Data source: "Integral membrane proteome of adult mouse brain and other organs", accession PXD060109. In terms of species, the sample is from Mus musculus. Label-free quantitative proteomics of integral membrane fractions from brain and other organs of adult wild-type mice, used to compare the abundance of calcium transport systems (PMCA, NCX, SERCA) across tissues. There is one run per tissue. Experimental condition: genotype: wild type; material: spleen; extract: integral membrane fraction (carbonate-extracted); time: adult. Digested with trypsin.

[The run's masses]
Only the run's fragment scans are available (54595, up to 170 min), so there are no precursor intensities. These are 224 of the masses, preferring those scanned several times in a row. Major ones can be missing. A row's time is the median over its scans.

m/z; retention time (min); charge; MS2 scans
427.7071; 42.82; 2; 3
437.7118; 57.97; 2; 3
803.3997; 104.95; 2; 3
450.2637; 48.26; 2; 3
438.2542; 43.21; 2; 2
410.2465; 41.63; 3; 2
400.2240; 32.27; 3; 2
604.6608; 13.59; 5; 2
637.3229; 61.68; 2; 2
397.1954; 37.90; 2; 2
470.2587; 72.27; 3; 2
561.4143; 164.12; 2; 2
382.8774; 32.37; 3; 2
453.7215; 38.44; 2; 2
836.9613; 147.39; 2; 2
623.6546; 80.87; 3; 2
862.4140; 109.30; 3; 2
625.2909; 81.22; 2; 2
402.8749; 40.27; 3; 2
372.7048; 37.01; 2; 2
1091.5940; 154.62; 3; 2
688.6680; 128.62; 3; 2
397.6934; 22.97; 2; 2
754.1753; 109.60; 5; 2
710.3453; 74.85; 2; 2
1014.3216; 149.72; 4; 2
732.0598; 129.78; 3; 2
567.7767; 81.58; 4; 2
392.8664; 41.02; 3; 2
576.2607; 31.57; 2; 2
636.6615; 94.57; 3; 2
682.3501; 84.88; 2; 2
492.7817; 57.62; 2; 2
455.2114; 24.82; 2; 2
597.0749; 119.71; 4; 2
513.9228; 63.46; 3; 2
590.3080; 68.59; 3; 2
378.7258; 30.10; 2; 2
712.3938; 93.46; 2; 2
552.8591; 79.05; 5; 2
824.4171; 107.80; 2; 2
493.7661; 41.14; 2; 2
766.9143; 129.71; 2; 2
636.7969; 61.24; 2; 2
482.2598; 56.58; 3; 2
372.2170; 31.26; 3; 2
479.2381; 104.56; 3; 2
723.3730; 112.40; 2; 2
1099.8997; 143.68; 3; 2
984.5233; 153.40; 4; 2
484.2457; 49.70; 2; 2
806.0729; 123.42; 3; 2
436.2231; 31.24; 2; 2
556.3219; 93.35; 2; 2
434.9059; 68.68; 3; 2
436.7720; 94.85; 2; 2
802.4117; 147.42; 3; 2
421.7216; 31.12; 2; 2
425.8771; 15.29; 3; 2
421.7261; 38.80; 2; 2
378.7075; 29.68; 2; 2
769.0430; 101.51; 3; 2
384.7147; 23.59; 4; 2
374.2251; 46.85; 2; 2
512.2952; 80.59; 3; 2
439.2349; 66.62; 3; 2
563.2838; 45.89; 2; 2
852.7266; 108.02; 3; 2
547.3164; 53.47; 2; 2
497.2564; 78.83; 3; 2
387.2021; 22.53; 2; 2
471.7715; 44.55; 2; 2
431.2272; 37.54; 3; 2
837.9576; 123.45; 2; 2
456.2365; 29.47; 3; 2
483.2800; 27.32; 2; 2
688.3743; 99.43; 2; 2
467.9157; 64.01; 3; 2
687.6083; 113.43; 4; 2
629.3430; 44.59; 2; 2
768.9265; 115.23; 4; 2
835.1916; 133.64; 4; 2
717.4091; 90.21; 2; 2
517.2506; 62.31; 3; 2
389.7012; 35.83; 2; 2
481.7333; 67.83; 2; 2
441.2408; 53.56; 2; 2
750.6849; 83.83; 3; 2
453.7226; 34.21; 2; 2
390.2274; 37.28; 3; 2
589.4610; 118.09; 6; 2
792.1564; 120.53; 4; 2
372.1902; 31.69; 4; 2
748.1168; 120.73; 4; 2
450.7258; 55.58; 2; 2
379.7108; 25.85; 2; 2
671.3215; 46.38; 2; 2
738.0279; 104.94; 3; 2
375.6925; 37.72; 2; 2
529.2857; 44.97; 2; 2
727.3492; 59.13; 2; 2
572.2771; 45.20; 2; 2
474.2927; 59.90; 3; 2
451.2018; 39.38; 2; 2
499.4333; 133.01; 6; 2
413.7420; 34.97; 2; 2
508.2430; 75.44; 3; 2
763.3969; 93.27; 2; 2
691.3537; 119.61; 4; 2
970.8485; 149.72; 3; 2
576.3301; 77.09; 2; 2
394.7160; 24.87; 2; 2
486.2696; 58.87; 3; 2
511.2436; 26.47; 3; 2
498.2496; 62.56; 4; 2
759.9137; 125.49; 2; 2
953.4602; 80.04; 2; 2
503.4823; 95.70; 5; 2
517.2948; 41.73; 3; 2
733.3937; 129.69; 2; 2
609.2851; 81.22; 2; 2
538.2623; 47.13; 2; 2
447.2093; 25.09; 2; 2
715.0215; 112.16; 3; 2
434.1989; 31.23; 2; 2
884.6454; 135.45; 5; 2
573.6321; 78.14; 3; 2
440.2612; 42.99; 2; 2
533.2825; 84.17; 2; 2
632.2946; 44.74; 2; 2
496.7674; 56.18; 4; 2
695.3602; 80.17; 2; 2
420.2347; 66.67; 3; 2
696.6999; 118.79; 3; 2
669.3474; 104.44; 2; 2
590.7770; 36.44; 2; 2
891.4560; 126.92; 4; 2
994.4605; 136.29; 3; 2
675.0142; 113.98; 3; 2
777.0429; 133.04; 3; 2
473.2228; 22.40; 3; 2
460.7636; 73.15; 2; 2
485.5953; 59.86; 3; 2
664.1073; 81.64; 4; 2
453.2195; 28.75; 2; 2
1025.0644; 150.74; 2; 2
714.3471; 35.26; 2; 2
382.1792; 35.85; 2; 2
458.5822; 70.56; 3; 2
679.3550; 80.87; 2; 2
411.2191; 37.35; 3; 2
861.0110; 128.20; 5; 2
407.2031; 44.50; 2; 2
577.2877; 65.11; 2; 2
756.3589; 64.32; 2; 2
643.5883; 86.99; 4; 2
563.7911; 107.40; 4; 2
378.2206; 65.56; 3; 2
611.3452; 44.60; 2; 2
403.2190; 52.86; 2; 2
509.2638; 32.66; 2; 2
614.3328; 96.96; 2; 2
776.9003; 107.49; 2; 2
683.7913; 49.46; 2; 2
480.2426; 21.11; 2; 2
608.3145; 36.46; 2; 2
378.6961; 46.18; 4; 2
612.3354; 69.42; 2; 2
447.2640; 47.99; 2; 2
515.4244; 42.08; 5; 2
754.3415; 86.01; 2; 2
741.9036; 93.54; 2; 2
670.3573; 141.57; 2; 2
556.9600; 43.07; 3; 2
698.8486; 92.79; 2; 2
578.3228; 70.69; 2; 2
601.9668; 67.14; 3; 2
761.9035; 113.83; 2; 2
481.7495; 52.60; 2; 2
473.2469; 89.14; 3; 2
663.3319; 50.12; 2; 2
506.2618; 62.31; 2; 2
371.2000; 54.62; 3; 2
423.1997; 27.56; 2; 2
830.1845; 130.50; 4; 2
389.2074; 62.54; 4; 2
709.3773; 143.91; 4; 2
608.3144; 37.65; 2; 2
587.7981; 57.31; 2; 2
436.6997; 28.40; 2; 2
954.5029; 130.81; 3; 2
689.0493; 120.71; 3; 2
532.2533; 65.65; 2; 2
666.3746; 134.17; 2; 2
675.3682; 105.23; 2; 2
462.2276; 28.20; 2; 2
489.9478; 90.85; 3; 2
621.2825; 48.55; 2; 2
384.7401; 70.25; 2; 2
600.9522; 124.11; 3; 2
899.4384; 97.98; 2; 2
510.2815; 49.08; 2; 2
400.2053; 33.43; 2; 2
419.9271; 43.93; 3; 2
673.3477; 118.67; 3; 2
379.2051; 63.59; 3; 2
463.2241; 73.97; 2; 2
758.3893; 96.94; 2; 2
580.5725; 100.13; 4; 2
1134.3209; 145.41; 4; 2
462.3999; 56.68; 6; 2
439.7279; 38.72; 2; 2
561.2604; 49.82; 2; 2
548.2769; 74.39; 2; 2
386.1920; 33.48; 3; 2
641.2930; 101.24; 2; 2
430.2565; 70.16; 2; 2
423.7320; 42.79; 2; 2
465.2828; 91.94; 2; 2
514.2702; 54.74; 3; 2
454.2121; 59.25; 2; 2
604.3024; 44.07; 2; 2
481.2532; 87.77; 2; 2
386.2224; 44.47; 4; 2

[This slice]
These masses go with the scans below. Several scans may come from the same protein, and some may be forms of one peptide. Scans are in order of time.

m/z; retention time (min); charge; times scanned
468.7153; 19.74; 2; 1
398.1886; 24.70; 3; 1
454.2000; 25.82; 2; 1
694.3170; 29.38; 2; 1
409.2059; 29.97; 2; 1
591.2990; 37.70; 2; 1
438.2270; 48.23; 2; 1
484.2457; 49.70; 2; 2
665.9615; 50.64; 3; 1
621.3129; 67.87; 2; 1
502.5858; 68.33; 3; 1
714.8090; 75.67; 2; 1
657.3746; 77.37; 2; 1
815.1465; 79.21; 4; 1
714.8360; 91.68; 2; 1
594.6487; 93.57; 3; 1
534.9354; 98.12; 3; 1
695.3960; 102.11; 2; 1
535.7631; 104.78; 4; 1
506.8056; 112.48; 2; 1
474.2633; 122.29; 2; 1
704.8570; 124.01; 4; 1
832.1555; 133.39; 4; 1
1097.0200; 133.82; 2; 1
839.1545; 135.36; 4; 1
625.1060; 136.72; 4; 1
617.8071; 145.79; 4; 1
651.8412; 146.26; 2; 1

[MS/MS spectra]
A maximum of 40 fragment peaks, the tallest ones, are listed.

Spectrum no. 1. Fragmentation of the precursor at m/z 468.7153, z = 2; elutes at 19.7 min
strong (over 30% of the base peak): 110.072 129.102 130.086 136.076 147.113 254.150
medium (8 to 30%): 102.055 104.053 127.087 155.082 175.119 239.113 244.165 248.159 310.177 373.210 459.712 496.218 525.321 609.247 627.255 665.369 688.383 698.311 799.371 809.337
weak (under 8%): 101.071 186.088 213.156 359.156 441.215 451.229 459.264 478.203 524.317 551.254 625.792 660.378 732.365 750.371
Annotation:
m/z 147.113: y1
m/z 310.177: y2
m/z 441.215: y3
m/z 698.311: y5
m/z 799.371: y6
m/z 239.113: b2
m/z 496.218: b4
m/z 627.255: b5
m/z 129.102: y1-H2O
m/z 130.086: y1-NH3
m/z 478.203: b4-H2O
m/z 609.247: b5-H2O
m/z 459.712: precursor-H2O++
m/z 359.156: int. TEQ
m/z 101.071: imm(Q)
m/z 102.055: imm(E)
m/z 104.053: imm(M)
m/z 110.072: imm(H)
m/z 136.076: imm(Y)
Proposed sequence: HTEQMYK
Reliability: 0.98
From: Actin-related protein 2/3 complex subunit 4 (Arpc4, P59999)

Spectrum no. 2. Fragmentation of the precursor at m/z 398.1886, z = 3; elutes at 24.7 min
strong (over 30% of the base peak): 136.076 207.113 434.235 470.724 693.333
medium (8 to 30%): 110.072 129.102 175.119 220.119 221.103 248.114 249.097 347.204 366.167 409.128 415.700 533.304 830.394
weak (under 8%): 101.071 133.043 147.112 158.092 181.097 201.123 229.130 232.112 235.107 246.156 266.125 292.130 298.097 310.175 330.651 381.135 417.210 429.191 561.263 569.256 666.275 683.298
Annotation:
m/z 175.119: y1
m/z 246.156: y2
m/z 347.204: y3
m/z 434.235: y4
m/z 533.304: y5
m/z 693.333: y6
m/z 830.394: y7
m/z 415.700: y7++
m/z 561.263: y9++
m/z 235.107: b2
m/z 158.092: y1-NH3
m/z 229.130: y2-NH3
m/z 417.210: y4-NH3
m/z 470.724: y8-H2O++
m/z 207.113: a2
m/z 266.125: int. QH
m/z 292.130: int. YQ
m/z 298.097: int. HC[Carbamidomethyl]
m/z 429.191: int. YQH
m/z 101.071: imm(Q)
m/z 110.072: imm(H)
m/z 133.043: imm(C(cam))
m/z 136.076: imm(Y)
Proposed sequence: AYQHC[Carbamidomethyl]VSTAR
Reliability: 0.99
From: MICOS complex subunit Mic25 (Chchd6, Q91VN4)

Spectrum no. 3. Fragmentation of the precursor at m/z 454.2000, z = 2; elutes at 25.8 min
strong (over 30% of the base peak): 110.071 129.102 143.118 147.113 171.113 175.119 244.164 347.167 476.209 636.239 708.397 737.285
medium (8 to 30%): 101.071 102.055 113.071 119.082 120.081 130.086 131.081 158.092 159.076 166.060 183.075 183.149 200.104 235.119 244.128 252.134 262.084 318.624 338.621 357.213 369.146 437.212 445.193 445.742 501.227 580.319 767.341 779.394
Annotation:
m/z 175.119: y1
m/z 347.167: y3
m/z 476.209: y4
m/z 636.239: y5
m/z 318.624: y5++
m/z 737.285: y6
m/z 369.146: y6++
m/z 171.113: b2
m/z 158.092: y1-NH3
m/z 143.118: a2
m/z 244.164: a3
m/z 445.193: precursor-H2O++
m/z 262.084: int. TC[Carbamidomethyl]
m/z 102.055: imm(E)
Proposed sequence: GLTC[Carbamidomethyl]EGDR
Reliability: 0.99
From: Colipase (Clps, Q9CQC2)

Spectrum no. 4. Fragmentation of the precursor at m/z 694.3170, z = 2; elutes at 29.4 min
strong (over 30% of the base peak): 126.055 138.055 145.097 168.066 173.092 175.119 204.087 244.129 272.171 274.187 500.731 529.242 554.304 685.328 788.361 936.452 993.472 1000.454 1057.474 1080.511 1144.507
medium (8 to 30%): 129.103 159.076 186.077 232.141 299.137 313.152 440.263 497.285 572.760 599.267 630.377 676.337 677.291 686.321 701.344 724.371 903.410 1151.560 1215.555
Annotation:
m/z 175.119: y1
m/z 272.171: y2
m/z 440.263: y4
m/z 497.285: y5
m/z 554.304: y6
m/z 701.344: y7
m/z 903.410: y9
m/z 1000.454: y10
m/z 500.731: y10++
m/z 1057.474: y11
m/z 529.242: y11++
m/z 1144.507: y12
m/z 572.760: y12++
m/z 1215.555: y13
m/z 173.092: b2
m/z 244.129: b3
m/z 724.371: y8-CH4SO
m/z 936.452: y10-CH4SO
m/z 993.472: y11-CH4SO
m/z 1080.511: y12-CH4SO
m/z 599.267: y13-H2O++
m/z 313.152: b4-H2O
m/z 145.097: a2
m/z 159.076: int. AS
Proposed sequence: TAASGPDSM[Oxidation]GGPAPR
Reliability: 0.99
From: Protein YIF1A (Yif1a, Q91XB7)

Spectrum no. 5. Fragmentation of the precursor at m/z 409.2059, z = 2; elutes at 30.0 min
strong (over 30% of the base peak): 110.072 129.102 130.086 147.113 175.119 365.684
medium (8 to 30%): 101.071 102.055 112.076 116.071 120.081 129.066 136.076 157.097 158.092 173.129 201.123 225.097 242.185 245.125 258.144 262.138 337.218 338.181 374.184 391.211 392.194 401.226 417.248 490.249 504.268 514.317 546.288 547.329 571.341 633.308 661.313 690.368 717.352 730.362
Annotation:
m/z 175.119: y1
m/z 417.248: y3
m/z 546.288: y4
m/z 661.313: y5
m/z 157.097: b2
m/z 158.092: y1-NH3
m/z 129.102: a2
m/z 102.055: imm(E)
Proposed sequence: GVDELER
Reliability: 0.95
From: Transcription elongation factor A protein-like 8 (Tceal8, Q9CZY2)

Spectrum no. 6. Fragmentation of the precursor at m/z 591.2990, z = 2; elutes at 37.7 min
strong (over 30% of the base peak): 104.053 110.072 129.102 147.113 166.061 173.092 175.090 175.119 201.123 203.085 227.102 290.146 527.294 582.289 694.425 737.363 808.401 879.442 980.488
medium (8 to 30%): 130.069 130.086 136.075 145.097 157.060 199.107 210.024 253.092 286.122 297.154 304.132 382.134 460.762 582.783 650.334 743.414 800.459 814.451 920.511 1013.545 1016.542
Annotation:
m/z 147.113: y1
m/z 800.459: y7
m/z 1016.542: y9
m/z 166.061: b1
m/z 253.092: b2
m/z 382.134: b3
m/z 129.102: y1-H2O
m/z 130.086: y1-NH3
m/z 582.289: precursor-H2O++
m/z 582.783: precursor-NH3++
m/z 110.072: imm(H)
Proposed sequence: [Formyl]-HSEVQQANLK
Reliability: 0.35
Alternative assignments: anything else - 0.65
From: Coatomer subunit beta' (Copb2, O55029), if the peptide is right

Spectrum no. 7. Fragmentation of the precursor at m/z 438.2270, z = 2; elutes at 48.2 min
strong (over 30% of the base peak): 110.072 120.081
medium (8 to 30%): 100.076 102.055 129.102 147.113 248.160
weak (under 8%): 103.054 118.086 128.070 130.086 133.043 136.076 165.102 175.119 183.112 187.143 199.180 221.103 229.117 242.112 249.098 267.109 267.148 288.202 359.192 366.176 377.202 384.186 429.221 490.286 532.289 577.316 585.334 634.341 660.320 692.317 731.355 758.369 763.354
Annotation:
m/z 147.113: y1
m/z 248.160: y2
m/z 377.202: y3
m/z 490.286: y4
m/z 577.316: y5
m/z 634.341: y6
m/z 128.070: b1
m/z 242.112: b2
m/z 129.102: y1-H2O
m/z 130.086: y1-NH3
m/z 359.192: y3-H2O
m/z 731.355: y7-NH3
m/z 100.076: a1
m/z 429.221: precursor-H2O++
m/z 102.055: imm(E)
Proposed sequence: [Formyl]-VNGSLETK
Reliability: 0.90
From: Non-selective voltage-gated ion channel VDAC1 (Vdac1, Q60932)

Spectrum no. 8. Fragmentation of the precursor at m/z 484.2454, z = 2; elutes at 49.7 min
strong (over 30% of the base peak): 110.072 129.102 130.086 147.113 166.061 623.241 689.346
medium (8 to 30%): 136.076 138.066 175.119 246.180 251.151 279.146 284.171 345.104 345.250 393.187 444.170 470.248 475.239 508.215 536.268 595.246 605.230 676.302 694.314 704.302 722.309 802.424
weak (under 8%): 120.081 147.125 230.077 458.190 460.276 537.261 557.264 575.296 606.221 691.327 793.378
Annotation:
m/z 147.113: y1
m/z 246.180: y2
m/z 345.250: y3
m/z 460.276: y4
m/z 689.346: y6
m/z 802.424: y7
m/z 166.061: b1
m/z 279.146: b2
m/z 393.187: b3
m/z 508.215: b4
m/z 623.241: b5
m/z 722.309: b6
m/z 129.102: y1-H2O
m/z 130.086: y1-NH3
m/z 605.230: b5-H2O
m/z 606.221: b5-NH3
m/z 704.302: b6-H2O
m/z 138.066: a1
m/z 251.151: a2
m/z 595.246: a5
m/z 694.314: a6
m/z 475.239: precursor-H2O++
m/z 230.077: int. ND
m/z 345.104: int. NDD
m/z 444.170: int. NDDV
m/z 458.190: int. LNDD
m/z 110.072: imm(H)
Proposed sequence: [Formyl]-HLNDDVVK
Reliability: 0.90
From: Caveolin-1 (Cav1, P49817)

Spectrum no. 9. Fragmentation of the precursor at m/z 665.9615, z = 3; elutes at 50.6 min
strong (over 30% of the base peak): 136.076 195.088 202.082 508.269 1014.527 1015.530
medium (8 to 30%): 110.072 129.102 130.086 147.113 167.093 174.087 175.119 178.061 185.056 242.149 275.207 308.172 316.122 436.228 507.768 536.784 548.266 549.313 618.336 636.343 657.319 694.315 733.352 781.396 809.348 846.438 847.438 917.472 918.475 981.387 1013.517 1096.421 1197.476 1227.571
Annotation:
m/z 147.113: y1
m/z 275.207: y2
m/z 694.315: y6
m/z 809.348: y7
m/z 981.387: y9
m/z 1096.421: y10
m/z 1197.476: y11
m/z 195.088: b2
m/z 308.172: b3
m/z 436.228: b4
m/z 549.313: b5
m/z 636.343: b6
m/z 129.102: y1-H2O
m/z 130.086: y1-NH3
m/z 618.336: b6-H2O
m/z 781.396: b7-H2O
m/z 167.093: a2
m/z 110.072: imm(H)
m/z 136.076: imm(Y)
Proposed sequence: GHIQLSYTDGDDC[Carbamidomethyl]GSDKK
Reliability: 0.99
From: Cation-independent mannose-6-phosphate receptor (Igf2r, Q07113)

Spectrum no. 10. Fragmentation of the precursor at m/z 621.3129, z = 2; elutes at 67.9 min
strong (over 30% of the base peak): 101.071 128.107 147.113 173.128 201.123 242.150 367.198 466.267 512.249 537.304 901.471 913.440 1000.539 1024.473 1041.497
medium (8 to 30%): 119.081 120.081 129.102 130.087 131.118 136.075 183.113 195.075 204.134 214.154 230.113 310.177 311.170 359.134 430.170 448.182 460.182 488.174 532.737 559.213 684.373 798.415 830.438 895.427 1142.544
Annotation:
m/z 147.113: y1
m/z 310.177: y2
m/z 367.198: y3
m/z 466.267: y4
m/z 537.304: y5
m/z 684.373: y6
m/z 798.415: y7
m/z 913.440: y8
m/z 1041.497: y9
m/z 1142.544: y10
m/z 201.123: b2
m/z 129.102: y1-H2O
m/z 130.087: y1-NH3
m/z 895.427: y8-H2O
m/z 1024.473: y9-NH3
m/z 512.249: y9-H2O++
m/z 183.113: b2-H2O
m/z 311.170: b3-H2O
m/z 173.128: a2
m/z 230.113: int. TQ
m/z 448.182: int. S[Formyl]NFA
m/z 101.071: imm(Q)
m/z 120.081: imm(F)
m/z 136.075: imm(Y)
Proposed sequence: VTQS[Formyl]NFAVGYK
Reliability: 0.90
From: Non-selective voltage-gated ion channel VDAC1 (Vdac1, Q60932)

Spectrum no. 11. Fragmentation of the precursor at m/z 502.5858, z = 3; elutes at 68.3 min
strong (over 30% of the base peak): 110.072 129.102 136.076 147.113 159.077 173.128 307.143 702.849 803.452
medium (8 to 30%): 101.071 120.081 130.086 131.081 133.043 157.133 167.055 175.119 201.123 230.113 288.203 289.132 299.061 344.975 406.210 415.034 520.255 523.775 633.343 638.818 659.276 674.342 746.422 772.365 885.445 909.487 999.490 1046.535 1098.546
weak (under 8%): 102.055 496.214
Annotation:
m/z 147.113: y1
m/z 307.143: y2
m/z 406.210: y3
m/z 520.255: y4
m/z 633.343: y5
m/z 746.422: y6
m/z 909.487: y7
m/z 1046.535: y8
m/z 523.775: y8++
m/z 638.818: y10++
m/z 674.342: y11++
m/z 702.849: y12++
m/z 159.077: b2
m/z 230.113: b3
m/z 129.102: y1-H2O
m/z 130.086: y1-NH3
m/z 289.132: y2-H2O
m/z 131.081: a2
m/z 102.055: imm(E)
m/z 110.072: imm(H)
m/z 133.043: imm(C(cam))
m/z 136.076: imm(Y)
Proposed sequence: TGATEHYLINVC[Carbamidomethyl]K
Reliability: 0.99
From: Cation-independent mannose-6-phosphate receptor (Igf2r, Q07113)

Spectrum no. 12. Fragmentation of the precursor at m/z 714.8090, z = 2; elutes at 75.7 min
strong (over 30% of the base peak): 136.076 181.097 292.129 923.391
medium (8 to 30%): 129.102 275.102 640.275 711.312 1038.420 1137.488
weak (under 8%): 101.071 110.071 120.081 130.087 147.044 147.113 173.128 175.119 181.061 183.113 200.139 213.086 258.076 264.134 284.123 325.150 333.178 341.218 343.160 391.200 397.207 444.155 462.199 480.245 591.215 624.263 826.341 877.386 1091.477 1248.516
Annotation:
m/z 147.113: y1
m/z 333.178: y3
m/z 480.245: y4
m/z 640.275: y5
m/z 711.312: y6
m/z 826.341: y7
m/z 923.391: y8
m/z 462.199: y8++
m/z 1038.420: y9
m/z 1137.488: y10
m/z 292.129: b2
m/z 391.200: b3
m/z 129.102: y1-H2O
m/z 130.087: y1-NH3
m/z 200.139: y2-H2O
m/z 1248.516: y11-NH3
m/z 275.102: b2-NH3
m/z 264.134: a2
m/z 213.086: int. DP
m/z 284.123: int. PDA
m/z 343.160: int. QVD
m/z 444.155: int. PDAC[Carbamidomethyl]
m/z 101.071: imm(Q)
m/z 120.081: imm(F)
m/z 136.076: imm(Y)
Proposed sequence: YQVDPDAC[Carbamidomethyl]FS[Formyl]AK
Reliability: 0.90
From: Non-selective voltage-gated ion channel VDAC1 (Vdac1, Q60932)

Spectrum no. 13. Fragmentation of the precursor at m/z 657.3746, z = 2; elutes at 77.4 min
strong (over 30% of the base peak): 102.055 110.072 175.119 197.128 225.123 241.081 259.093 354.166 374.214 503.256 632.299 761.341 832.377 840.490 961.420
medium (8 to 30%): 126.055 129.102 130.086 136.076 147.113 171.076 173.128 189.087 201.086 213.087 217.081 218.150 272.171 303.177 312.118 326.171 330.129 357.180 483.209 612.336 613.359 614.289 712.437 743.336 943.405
Annotation:
m/z 175.119: y1
m/z 272.171: y2
m/z 613.359: y5
m/z 712.437: y6
m/z 840.490: y7
m/z 357.180: b4-H2O
m/z 102.055: imm(E)
Proposed sequence: VSSTVQVVLEPR
Reliability: 0.90
From: Tyrosine-protein phosphatase non-receptor type substrate 1 (Sirpb1a, A0A0A6YYP6)

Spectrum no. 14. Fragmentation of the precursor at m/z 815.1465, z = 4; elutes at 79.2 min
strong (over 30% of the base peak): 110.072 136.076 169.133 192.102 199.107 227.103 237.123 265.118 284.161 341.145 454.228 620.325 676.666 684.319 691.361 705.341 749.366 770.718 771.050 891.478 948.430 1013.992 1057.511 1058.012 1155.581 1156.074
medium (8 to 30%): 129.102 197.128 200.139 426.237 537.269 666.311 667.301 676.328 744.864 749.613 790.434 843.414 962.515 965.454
Annotation:
m/z 620.325: y6
m/z 691.361: y7
m/z 790.434: y8
m/z 891.478: y9
m/z 962.515: y10
m/z 1013.992: y20++
m/z 676.328: y20+++
m/z 1057.511: y21++
m/z 705.341: y21+++
m/z 1155.581: y23++
m/z 770.718: y23+++
m/z 265.118: b2
m/z 948.430: b8
m/z 129.102: y1-H2O
m/z 237.123: a2
m/z 169.133: int. PV-CO
m/z 197.128: int. PV
m/z 199.107: int. TP
m/z 227.103: int. PE
m/z 284.161: int. PVS
m/z 341.145: int. PEN
m/z 454.228: int. PENL
m/z 684.319: int. PENLTE
m/z 110.072: imm(H)
m/z 136.076: imm(Y)
m/z 676.666: y20+++ isotope
m/z 771.050: y23+++ isotope
m/z 1058.012: y21++ isotope
m/z 1156.074: y23++ isotope
Proposed sequence: YTPENLTEPVSPSASHYGVEHATVAPTSSTK
Reliability: 0.90
From: Tyrosine-protein kinase Yes (Yes1, Q04736)

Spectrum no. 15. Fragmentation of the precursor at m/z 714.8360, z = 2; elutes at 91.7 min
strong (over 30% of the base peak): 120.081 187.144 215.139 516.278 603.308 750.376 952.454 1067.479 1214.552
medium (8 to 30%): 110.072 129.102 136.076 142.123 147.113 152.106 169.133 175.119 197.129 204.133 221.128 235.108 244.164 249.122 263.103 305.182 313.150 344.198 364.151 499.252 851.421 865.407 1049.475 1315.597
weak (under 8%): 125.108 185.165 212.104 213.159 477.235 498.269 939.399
Annotation:
m/z 147.113: y1
m/z 204.133: y2
m/z 305.182: y3
m/z 516.278: y5
m/z 603.308: y6
m/z 750.376: y7
m/z 865.407: y8
m/z 952.454: y9
m/z 1067.479: y10
m/z 1214.552: y11
m/z 1315.597: y12
m/z 215.139: b2
m/z 477.235: b4
m/z 129.102: y1-H2O
m/z 498.269: y5-H2O
m/z 499.252: y5-NH3
m/z 197.129: b2-H2O
m/z 344.198: b3-H2O
m/z 187.144: a2
m/z 212.104: int. PN
m/z 221.128: int. TF-CO
m/z 235.108: int. FS
m/z 249.122: int. TF
m/z 263.103: int. FD
m/z 313.150: int. PNT
m/z 364.151: int. TFD
m/z 120.081: imm(F)
Proposed sequence: LTFDSS[Formyl]FSPNTGK
Reliability: 0.85
Alternative assignments: anything else - 0.15
From: Non-selective voltage-gated ion channel VDAC1 (Vdac1, Q60932)

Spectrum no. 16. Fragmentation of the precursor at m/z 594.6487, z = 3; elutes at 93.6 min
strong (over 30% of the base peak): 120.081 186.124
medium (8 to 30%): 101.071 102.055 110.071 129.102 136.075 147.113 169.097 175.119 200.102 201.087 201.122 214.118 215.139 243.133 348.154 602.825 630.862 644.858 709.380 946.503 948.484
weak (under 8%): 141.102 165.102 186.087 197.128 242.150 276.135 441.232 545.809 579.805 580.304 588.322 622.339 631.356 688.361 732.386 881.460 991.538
Annotation:
m/z 214.118: b2
m/z 588.322: b12++
m/z 644.858: b13++
m/z 709.380: b14++
m/z 200.102: y2-H2O
m/z 201.087: y2-NH3
m/z 348.154: y3-NH3
m/z 579.805: b12-NH3++
m/z 186.124: a2
m/z 186.087: int. NA
m/z 215.139: int. LE-CO
m/z 243.133: int. LE
m/z 276.135: int. FQ
m/z 101.071: imm(Q)
m/z 102.055: imm(E)
m/z 110.071: imm(H)
m/z 120.081: imm(F)
m/z 580.304: b12-NH3++ isotope
Proposed sequence: NVNAGGHK[Carbamidomethyl]LGLGLEFQA
Reliability: 0.15
Alternative assignments: NVNAGGH[Carbamidomethyl]KLGLGLEFQA - 0.15; anything else - 0.70
The peaks do not settle the modification site.
From: Non-selective voltage-gated ion channel VDAC1 (Vdac1, Q60932), if the peptide is right

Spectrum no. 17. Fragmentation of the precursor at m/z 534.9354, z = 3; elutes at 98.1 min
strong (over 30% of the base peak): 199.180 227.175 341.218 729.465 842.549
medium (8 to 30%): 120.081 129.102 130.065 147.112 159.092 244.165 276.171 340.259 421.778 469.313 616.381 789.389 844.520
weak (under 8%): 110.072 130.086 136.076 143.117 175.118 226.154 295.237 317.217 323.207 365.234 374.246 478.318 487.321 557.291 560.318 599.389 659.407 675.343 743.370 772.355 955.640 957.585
Annotation: none
Proposed sequence: not identified
Seems to contain ions of: ILLLFKPPK (2+), giving y1 147.112, b2 227.175, y2 244.165, b3 340.259, y3 341.218, y4 469.313, y5 616.381, y6 729.465, y7 842.549, y8 955.640

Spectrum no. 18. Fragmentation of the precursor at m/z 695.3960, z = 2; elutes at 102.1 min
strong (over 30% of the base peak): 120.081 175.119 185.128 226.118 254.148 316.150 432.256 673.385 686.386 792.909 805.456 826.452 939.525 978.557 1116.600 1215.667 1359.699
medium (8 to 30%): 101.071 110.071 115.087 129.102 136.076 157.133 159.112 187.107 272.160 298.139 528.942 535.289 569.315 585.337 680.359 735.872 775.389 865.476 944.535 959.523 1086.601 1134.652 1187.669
Annotation:
m/z 175.119: y1
m/z 432.256: y4
m/z 805.456: y7
m/z 316.150: b3
m/z 585.337: b5
m/z 1116.600: b10
m/z 1215.667: b11
m/z 944.535: y8-NH3
m/z 298.139: b3-H2O
m/z 187.107: a2
m/z 1187.669: a11
m/z 686.386: precursor-H2O++
m/z 136.076: imm(Y)
Proposed sequence: [Acetyl]-TATLRPYLSAVR
Reliability: 0.90
From: Actin-related protein 2/3 complex subunit 4 (Arpc4, P59999)
Probable second peptide in the scan: LASVEPQGSEFLGTVHSLGR (3+), giving b2 185.128, b3 272.160, y5 569.315, y8 826.452, y10 1086.601, y13 1359.699

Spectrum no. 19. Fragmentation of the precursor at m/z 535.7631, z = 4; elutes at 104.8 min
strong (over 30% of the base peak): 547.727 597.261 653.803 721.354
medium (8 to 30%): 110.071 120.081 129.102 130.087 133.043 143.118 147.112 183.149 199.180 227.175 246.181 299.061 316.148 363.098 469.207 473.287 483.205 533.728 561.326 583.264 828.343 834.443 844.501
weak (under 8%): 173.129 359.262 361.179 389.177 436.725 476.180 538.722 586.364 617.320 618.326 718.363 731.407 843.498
Annotation:
m/z 147.112: y1
m/z 246.181: y2
m/z 359.262: y3
m/z 561.326: y5
m/z 721.354: y6
m/z 361.179: y6++
m/z 834.443: y7
m/z 828.343: b6
m/z 483.205: b7++
m/z 547.727: b8++
m/z 597.261: b9++
m/z 653.803: b10++
m/z 129.102: y1-H2O
m/z 130.087: y1-NH3
m/z 538.722: b8-H2O++
m/z 199.180: int. LL-CO
m/z 227.175: int. LL
m/z 316.148: int. SDL
m/z 363.098: int. C[Carbamidomethyl]SD
m/z 476.180: int. LC[Carbamidomethyl]SD
m/z 110.071: imm(H)
m/z 133.043: imm(C(cam))
Proposed sequence: C[Pyro-carbamidomethyl]YRDHLHEVLLC[Carbamidomethyl]SDLVK
Reliability: 0.70
Alternative assignments: anything else - 0.30
From: MICOS complex subunit Mic25 (Chchd6, Q91VN4), if the peptide is right

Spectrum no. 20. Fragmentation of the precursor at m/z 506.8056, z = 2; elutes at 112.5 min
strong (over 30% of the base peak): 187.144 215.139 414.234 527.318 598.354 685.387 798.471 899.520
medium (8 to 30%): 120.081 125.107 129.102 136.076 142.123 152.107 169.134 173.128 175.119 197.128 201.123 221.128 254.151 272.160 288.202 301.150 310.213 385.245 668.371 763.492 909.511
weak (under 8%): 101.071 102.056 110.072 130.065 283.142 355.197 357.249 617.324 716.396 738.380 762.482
Annotation:
m/z 301.150: y3
m/z 414.234: y4
m/z 527.318: y5
m/z 598.354: y6
m/z 685.387: y7
m/z 798.471: y8
m/z 899.520: y9
m/z 215.139: b2
m/z 129.102: y1-H2O
m/z 283.142: y3-H2O
m/z 197.128: b2-H2O
m/z 310.213: b3-H2O
m/z 187.144: a2
m/z 173.128: int. LS-CO
m/z 201.123: int. LS
m/z 254.151: int. LSA-H2O
m/z 272.160: int. LSA
m/z 385.245: int. LSAL
Proposed sequence: LTLSALLD[Dehydrated]GK
Reliability: 0.45
Alternative assignments: LTLSALID[Dehydrated]GK - 0.45
Leucine and isoleucine cannot be told apart here.
From: Non-selective voltage-gated ion channel VDAC1 (Vdac1, Q60932) (or a close relative)

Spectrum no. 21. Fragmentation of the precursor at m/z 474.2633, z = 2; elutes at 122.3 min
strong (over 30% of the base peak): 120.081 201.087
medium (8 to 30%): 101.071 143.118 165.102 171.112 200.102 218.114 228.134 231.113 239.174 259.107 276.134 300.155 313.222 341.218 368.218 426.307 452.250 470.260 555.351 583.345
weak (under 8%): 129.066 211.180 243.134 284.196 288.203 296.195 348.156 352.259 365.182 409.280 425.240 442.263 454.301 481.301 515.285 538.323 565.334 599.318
Annotation:
m/z 218.114: y2
m/z 365.182: y3
m/z 171.112: b2
m/z 284.196: b3
m/z 341.218: b4
m/z 454.301: b5
m/z 583.345: b6
m/z 200.102: y2-H2O
m/z 201.087: y2-NH3
m/z 348.156: y3-NH3
m/z 565.334: b6-H2O
m/z 143.118: a2
m/z 313.222: a4
m/z 426.307: a5
m/z 555.351: a6
m/z 228.134: int. GLG
m/z 243.134: int. LE
m/z 276.134: int. FQ
m/z 300.155: int. GLE
m/z 101.071: imm(Q)
m/z 120.081: imm(F)
Proposed sequence: LGLGLEFQA
Reliability: 0.99
From: Non-selective voltage-gated ion channel VDAC1 (Vdac1, Q60932)

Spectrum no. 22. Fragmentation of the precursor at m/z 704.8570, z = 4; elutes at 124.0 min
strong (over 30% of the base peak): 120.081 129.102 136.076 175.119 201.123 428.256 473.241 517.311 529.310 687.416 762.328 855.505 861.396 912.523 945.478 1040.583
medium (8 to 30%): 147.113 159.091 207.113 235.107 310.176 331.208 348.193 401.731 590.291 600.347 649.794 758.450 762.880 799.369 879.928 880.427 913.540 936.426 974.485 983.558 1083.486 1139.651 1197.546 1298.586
Against scan 1, this peptide measures about 1879.98 Da heavier. Recurring here: that scan's y1, y2 and y6.
Annotation:
m/z 147.113: y1
m/z 310.176: y2
m/z 799.369: y6
m/z 936.426: y7
m/z 1083.486: y8
m/z 1197.546: y9
m/z 1298.586: y10
m/z 649.794: y10++
m/z 762.880: y12++
m/z 879.928: y14++
m/z 945.478: b8
m/z 473.241: b8++
m/z 129.102: y1-H2O
m/z 348.193: int. ISF
m/z 120.081: imm(F)
m/z 136.076: imm(Y)
m/z 880.427: y14++ isotope
Proposed sequence: RKPVEGYDISFLITNFHTEQMYK
Reliability: 0.90
From: Actin-related protein 2/3 complex subunit 4 (Arpc4, P59999)

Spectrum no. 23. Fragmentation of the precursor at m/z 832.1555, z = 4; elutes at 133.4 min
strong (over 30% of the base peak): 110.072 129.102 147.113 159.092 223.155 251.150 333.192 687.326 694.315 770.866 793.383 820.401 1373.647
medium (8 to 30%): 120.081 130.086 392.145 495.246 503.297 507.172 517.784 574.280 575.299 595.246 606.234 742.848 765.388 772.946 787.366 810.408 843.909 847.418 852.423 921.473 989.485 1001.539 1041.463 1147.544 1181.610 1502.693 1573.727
Annotation:
m/z 147.113: y1
m/z 333.192: y2
m/z 503.297: y4
m/z 765.388: y6
m/z 852.423: y7
m/z 989.485: y8
m/z 495.246: y8++
m/z 1147.544: y10
m/z 574.280: y10++
m/z 1373.647: y12
m/z 687.326: y12++
m/z 1502.693: y13
m/z 1573.727: y14
m/z 787.366: y14++
m/z 843.909: y15++
m/z 251.150: b2
m/z 595.246: b5
m/z 694.315: b6
m/z 793.383: b7
m/z 921.473: b8
m/z 517.784: b9++
m/z 575.299: b10++
m/z 770.866: b13++
m/z 820.401: b14++
m/z 129.102: y1-H2O
m/z 130.086: y1-NH3
m/z 742.848: y13-H2O++
m/z 223.155: a2
m/z 392.145: int. DFE
m/z 507.172: int. DFED
m/z 110.072: imm(H)
m/z 120.081: imm(F)
m/z 159.092: imm(W)
Proposed sequence: HLNDDVVKIDFEDVIAEPEGTHSFDGIWK
Reliability: 0.99
From: Caveolin-1 (Cav1, P49817)

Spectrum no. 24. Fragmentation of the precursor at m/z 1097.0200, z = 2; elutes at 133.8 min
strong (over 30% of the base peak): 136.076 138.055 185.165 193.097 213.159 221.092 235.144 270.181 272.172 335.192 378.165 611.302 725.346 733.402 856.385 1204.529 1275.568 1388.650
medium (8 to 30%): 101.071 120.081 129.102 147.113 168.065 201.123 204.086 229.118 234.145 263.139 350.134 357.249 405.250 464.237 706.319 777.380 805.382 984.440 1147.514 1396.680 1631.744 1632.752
Annotation:
m/z 147.113: y1
m/z 234.145: y2
m/z 335.192: y3
m/z 464.237: y4
m/z 611.302: y5
m/z 725.346: y6
m/z 856.385: y7
m/z 984.440: y8
m/z 1147.514: y9
m/z 1204.529: y10
m/z 1275.568: y11
m/z 1388.650: y12
m/z 1631.744: y14
m/z 213.159: b2
m/z 270.181: b3
m/z 805.382: b7
m/z 129.102: y1-H2O
m/z 185.165: a2
m/z 193.097: int. GY-CO
m/z 221.092: int. GY
m/z 350.134: int. GYE
m/z 378.165: int. FET
m/z 101.071: imm(Q)
m/z 120.081: imm(F)
m/z 136.076: imm(Y)
m/z 1632.752: y14 isotope
Proposed sequence: VLGYEGWLAGYQMNFETSK
Reliability: 0.99
From: Non-selective voltage-gated ion channel VDAC1 (Vdac1, Q60932)

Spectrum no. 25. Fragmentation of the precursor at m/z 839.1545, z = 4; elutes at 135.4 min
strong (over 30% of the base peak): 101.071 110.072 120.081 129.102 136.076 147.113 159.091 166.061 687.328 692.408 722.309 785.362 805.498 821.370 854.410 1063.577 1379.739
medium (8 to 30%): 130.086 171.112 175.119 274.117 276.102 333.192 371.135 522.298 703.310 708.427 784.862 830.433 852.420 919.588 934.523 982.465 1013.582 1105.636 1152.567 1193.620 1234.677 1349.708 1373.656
Annotation:
m/z 147.113: y1
m/z 333.192: y2
m/z 852.420: y7
m/z 1373.656: y12
m/z 687.328: y12++
m/z 166.061: b1
m/z 722.309: b6
m/z 821.370: b7
m/z 784.862: b13++
m/z 129.102: y1-H2O
m/z 130.086: y1-NH3
m/z 982.465: b17-NH3++
m/z 110.072: imm(H)
m/z 120.081: imm(F)
m/z 159.091: imm(W)
m/z 785.362: b13++ isotope
Proposed sequence: [Formyl]-HLNDDVVKIDFEDVIAEPEGTHSFDGIWK
Reliability: 0.40
Alternative assignments: anything else - 0.60
From: Caveolin-1 (Cav1, P49817), if the peptide is right

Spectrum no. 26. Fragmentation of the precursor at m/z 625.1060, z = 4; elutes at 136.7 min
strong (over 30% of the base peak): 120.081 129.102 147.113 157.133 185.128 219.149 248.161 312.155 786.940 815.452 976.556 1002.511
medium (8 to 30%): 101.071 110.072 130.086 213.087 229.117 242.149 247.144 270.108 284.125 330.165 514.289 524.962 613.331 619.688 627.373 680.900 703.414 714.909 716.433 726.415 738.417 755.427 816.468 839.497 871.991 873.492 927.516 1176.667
Annotation:
m/z 147.113: y1
m/z 248.161: y2
m/z 613.331: y5
m/z 726.415: y6
m/z 839.497: y7
m/z 976.556: y8
m/z 1176.667: y10
m/z 680.900: y12++
m/z 738.417: y13++
m/z 786.940: y14++
m/z 524.962: y14+++
m/z 815.452: y15++
m/z 871.991: y16++
m/z 185.128: b2
m/z 514.289: b5
m/z 627.373: b6
m/z 755.427: b7
m/z 129.102: y1-H2O
m/z 130.086: y1-NH3
m/z 927.516: y17-NH3++
m/z 157.133: a2
m/z 213.087: int. PD
m/z 229.117: int. LD
m/z 242.149: int. LQ
m/z 270.108: int. GPD
m/z 284.125: int. PDA
m/z 312.155: int. LDT-H2O
m/z 330.165: int. LDT
m/z 101.071: imm(Q)
m/z 110.072: imm(H)
Proposed sequence: ALLDTLQLGPDALTVHLIHEVTK
Reliability: 0.99
From: Neutral alpha-glucosidase AB (Ganab, Q8BHN3)

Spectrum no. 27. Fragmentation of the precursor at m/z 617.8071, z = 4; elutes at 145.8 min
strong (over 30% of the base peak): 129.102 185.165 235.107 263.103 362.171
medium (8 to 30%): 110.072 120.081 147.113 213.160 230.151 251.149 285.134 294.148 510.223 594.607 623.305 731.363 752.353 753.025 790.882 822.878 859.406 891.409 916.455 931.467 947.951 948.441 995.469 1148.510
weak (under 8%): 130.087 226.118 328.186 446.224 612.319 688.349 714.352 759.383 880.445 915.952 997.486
Annotation:
m/z 147.113: y1
m/z 294.148: y2
m/z 510.223: y4
m/z 623.305: y5
m/z 752.353: y6
m/z 880.445: y7
m/z 995.469: y8
m/z 822.878: y13++
m/z 891.409: y14++
m/z 594.607: y14+++
m/z 947.951: y15++
m/z 997.486: y16++
m/z 714.352: y17+++
m/z 213.160: b2
m/z 328.186: b3
m/z 129.102: y1-H2O
m/z 130.087: y1-NH3
m/z 230.151: y2-CH4SO
m/z 446.224: y4-CH4SO
m/z 688.349: y6-CH4SO
m/z 931.467: y8-CH4SO
m/z 790.882: y13-CH4SO++
m/z 859.406: y14-CH4SO++
m/z 915.952: y15-CH4SO++
m/z 185.165: a2
m/z 235.107: int. DF-CO
m/z 251.149: int. IH
m/z 263.103: int. DF
m/z 285.134: int. HF
m/z 362.171: int. VDF
m/z 110.072: imm(H)
m/z 120.081: imm(F)
m/z 916.455: y15-CH4SO++ isotope
Proposed sequence: LVDFVIHFMEEIDKEISEM[Oxidation]K
Reliability: 0.99
From: Actin-related protein 2/3 complex subunit 4 (Arpc4, P59999)

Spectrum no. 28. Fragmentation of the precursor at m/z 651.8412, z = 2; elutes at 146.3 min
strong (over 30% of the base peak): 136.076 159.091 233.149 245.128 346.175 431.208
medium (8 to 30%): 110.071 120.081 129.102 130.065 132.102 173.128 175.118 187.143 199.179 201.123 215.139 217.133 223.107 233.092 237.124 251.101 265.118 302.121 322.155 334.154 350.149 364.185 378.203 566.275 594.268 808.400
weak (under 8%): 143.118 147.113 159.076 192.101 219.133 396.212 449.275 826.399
Annotation:
m/z 132.102: y1
m/z 233.149: y2
m/z 396.212: y3
m/z 251.101: b2
m/z 364.185: b3
m/z 215.139: y2-H2O
m/z 378.203: y3-H2O
m/z 808.400: y6-H2O
m/z 233.092: b2-H2O
m/z 346.175: b3-H2O
m/z 223.107: a2
m/z 173.128: int. SL-CO
m/z 201.123: int. SL
m/z 217.133: int. PF-CO
m/z 237.124: int. YT-CO
m/z 245.128: int. PF
m/z 265.118: int. YT
m/z 322.155: int. WY-CO
m/z 334.154: int. FW
m/z 350.149: int. WY
m/z 431.208: int. PFW
m/z 594.268: int. PFWY
m/z 120.081: imm(F)
m/z 136.076: imm(Y)
m/z 159.091: imm(W)
Proposed sequence: YSLLPFWYTL
Reliability: 0.99
From: Neutral alpha-glucosidase AB (Ganab, Q8BHN3)

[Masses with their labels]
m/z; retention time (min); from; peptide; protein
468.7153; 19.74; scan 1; HTEQMYK; Arpc4
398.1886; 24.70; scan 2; AYQHC[Carbamidomethyl]VSTAR; Chchd6
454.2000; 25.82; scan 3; GLTC[Carbamidomethyl]EGDR; Clps
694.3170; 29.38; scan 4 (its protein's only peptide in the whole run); TAASGPDSM[Oxidation]GGPAPR; Yif1a (rests on one peptide)
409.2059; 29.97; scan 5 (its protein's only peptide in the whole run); GVDELER; Tceal8 (rests on one peptide)
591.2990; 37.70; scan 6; [Formyl]-HSEVQQANLK (only a guess); Copb2, if the peptide is right
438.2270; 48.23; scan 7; [Formyl]-VNGSLETK; Vdac1
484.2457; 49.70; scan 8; [Formyl]-HLNDDVVK; Cav1
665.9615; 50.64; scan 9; GHIQLSYTDGDDC[Carbamidomethyl]GSDKK; Igf2r
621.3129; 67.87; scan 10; VTQS[Formyl]NFAVGYK; Vdac1
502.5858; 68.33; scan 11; TGATEHYLINVC[Carbamidomethyl]K; Igf2r
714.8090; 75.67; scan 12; YQVDPDAC[Carbamidomethyl]FS[Formyl]AK; Vdac1
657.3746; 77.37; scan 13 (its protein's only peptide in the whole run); VSSTVQVVLEPR; Sirpb1a (rests on one peptide)
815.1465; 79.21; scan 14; YTPENLTEPVSPSASHYGVEHATVAPTSSTK; Yes1
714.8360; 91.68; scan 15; LTFDSS[Formyl]FSPNTGK; Vdac1
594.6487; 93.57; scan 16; NVNAGGHK[Carbamidomethyl]LGLGLEFQA (only a guess); Vdac1, if the peptide is right
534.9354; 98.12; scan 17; unknown; -
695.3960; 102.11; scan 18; [Acetyl]-TATLRPYLSAVR; Arpc4
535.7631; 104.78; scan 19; C[Pyro-carbamidomethyl]YRDHLHEVLLC[Carbamidomethyl]SDLVK (uncertain); Chchd6, if the peptide is right
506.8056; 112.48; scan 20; LTLSALLD[Dehydrated]GK (I or L uncertain); Vdac1 (or a close relative)
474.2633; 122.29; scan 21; LGLGLEFQA; Vdac1
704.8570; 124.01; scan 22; RKPVEGYDISFLITNFHTEQMYK; Arpc4
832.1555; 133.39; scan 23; HLNDDVVKIDFEDVIAEPEGTHSFDGIWK; Cav1
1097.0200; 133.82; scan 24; VLGYEGWLAGYQMNFETSK; Vdac1
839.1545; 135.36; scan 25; [Formyl]-HLNDDVVKIDFEDVIAEPEGTHSFDGIWK (only a guess); Cav1, if the peptide is right
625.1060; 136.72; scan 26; ALLDTLQLGPDALTVHLIHEVTK; Ganab
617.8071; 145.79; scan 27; LVDFVIHFMEEIDKEISEM[Oxidation]K; Arpc4
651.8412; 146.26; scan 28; YSLLPFWYTL; Ganab

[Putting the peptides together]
- Scans 1, 18, 22 and 27: 4 peptides of Actin-related protein 2/3 complex subunit 4 (Arpc4, P59999). These scans cover residues 2-13, 106-128 and 131-150 of its 168 residues.
- Scans 7, 10, 12, 15, 20, 21 and 24: 7 peptides of Non-selective voltage-gated ion channel VDAC1 (Vdac1, Q60932). These scans cover residues 67-74, 110-122, 156-174, 177-187, 238-249, 270-279 and 288-296 of its 296 residues. 1 of the peptides could also come from a close relative. Scan 16 may belong here too.
- Scans 8 and 23: 2 peptides of Caveolin-1 (Cav1, P49817). These scans cover residues 58-86 of its 178 residues. Scan 25 may belong here too.
- Scans 9 and 11: 2 peptides of Cation-independent mannose-6-phosphate receptor (Igf2r, Q07113). These scans cover residues 554-571 and 1390-1402 of its 2483 residues.
- Scans 26 and 28: 2 peptides of Neutral alpha-glucosidase AB (Ganab, Q8BHN3). These scans cover residues 62-84 and 705-714 of its 944 residues.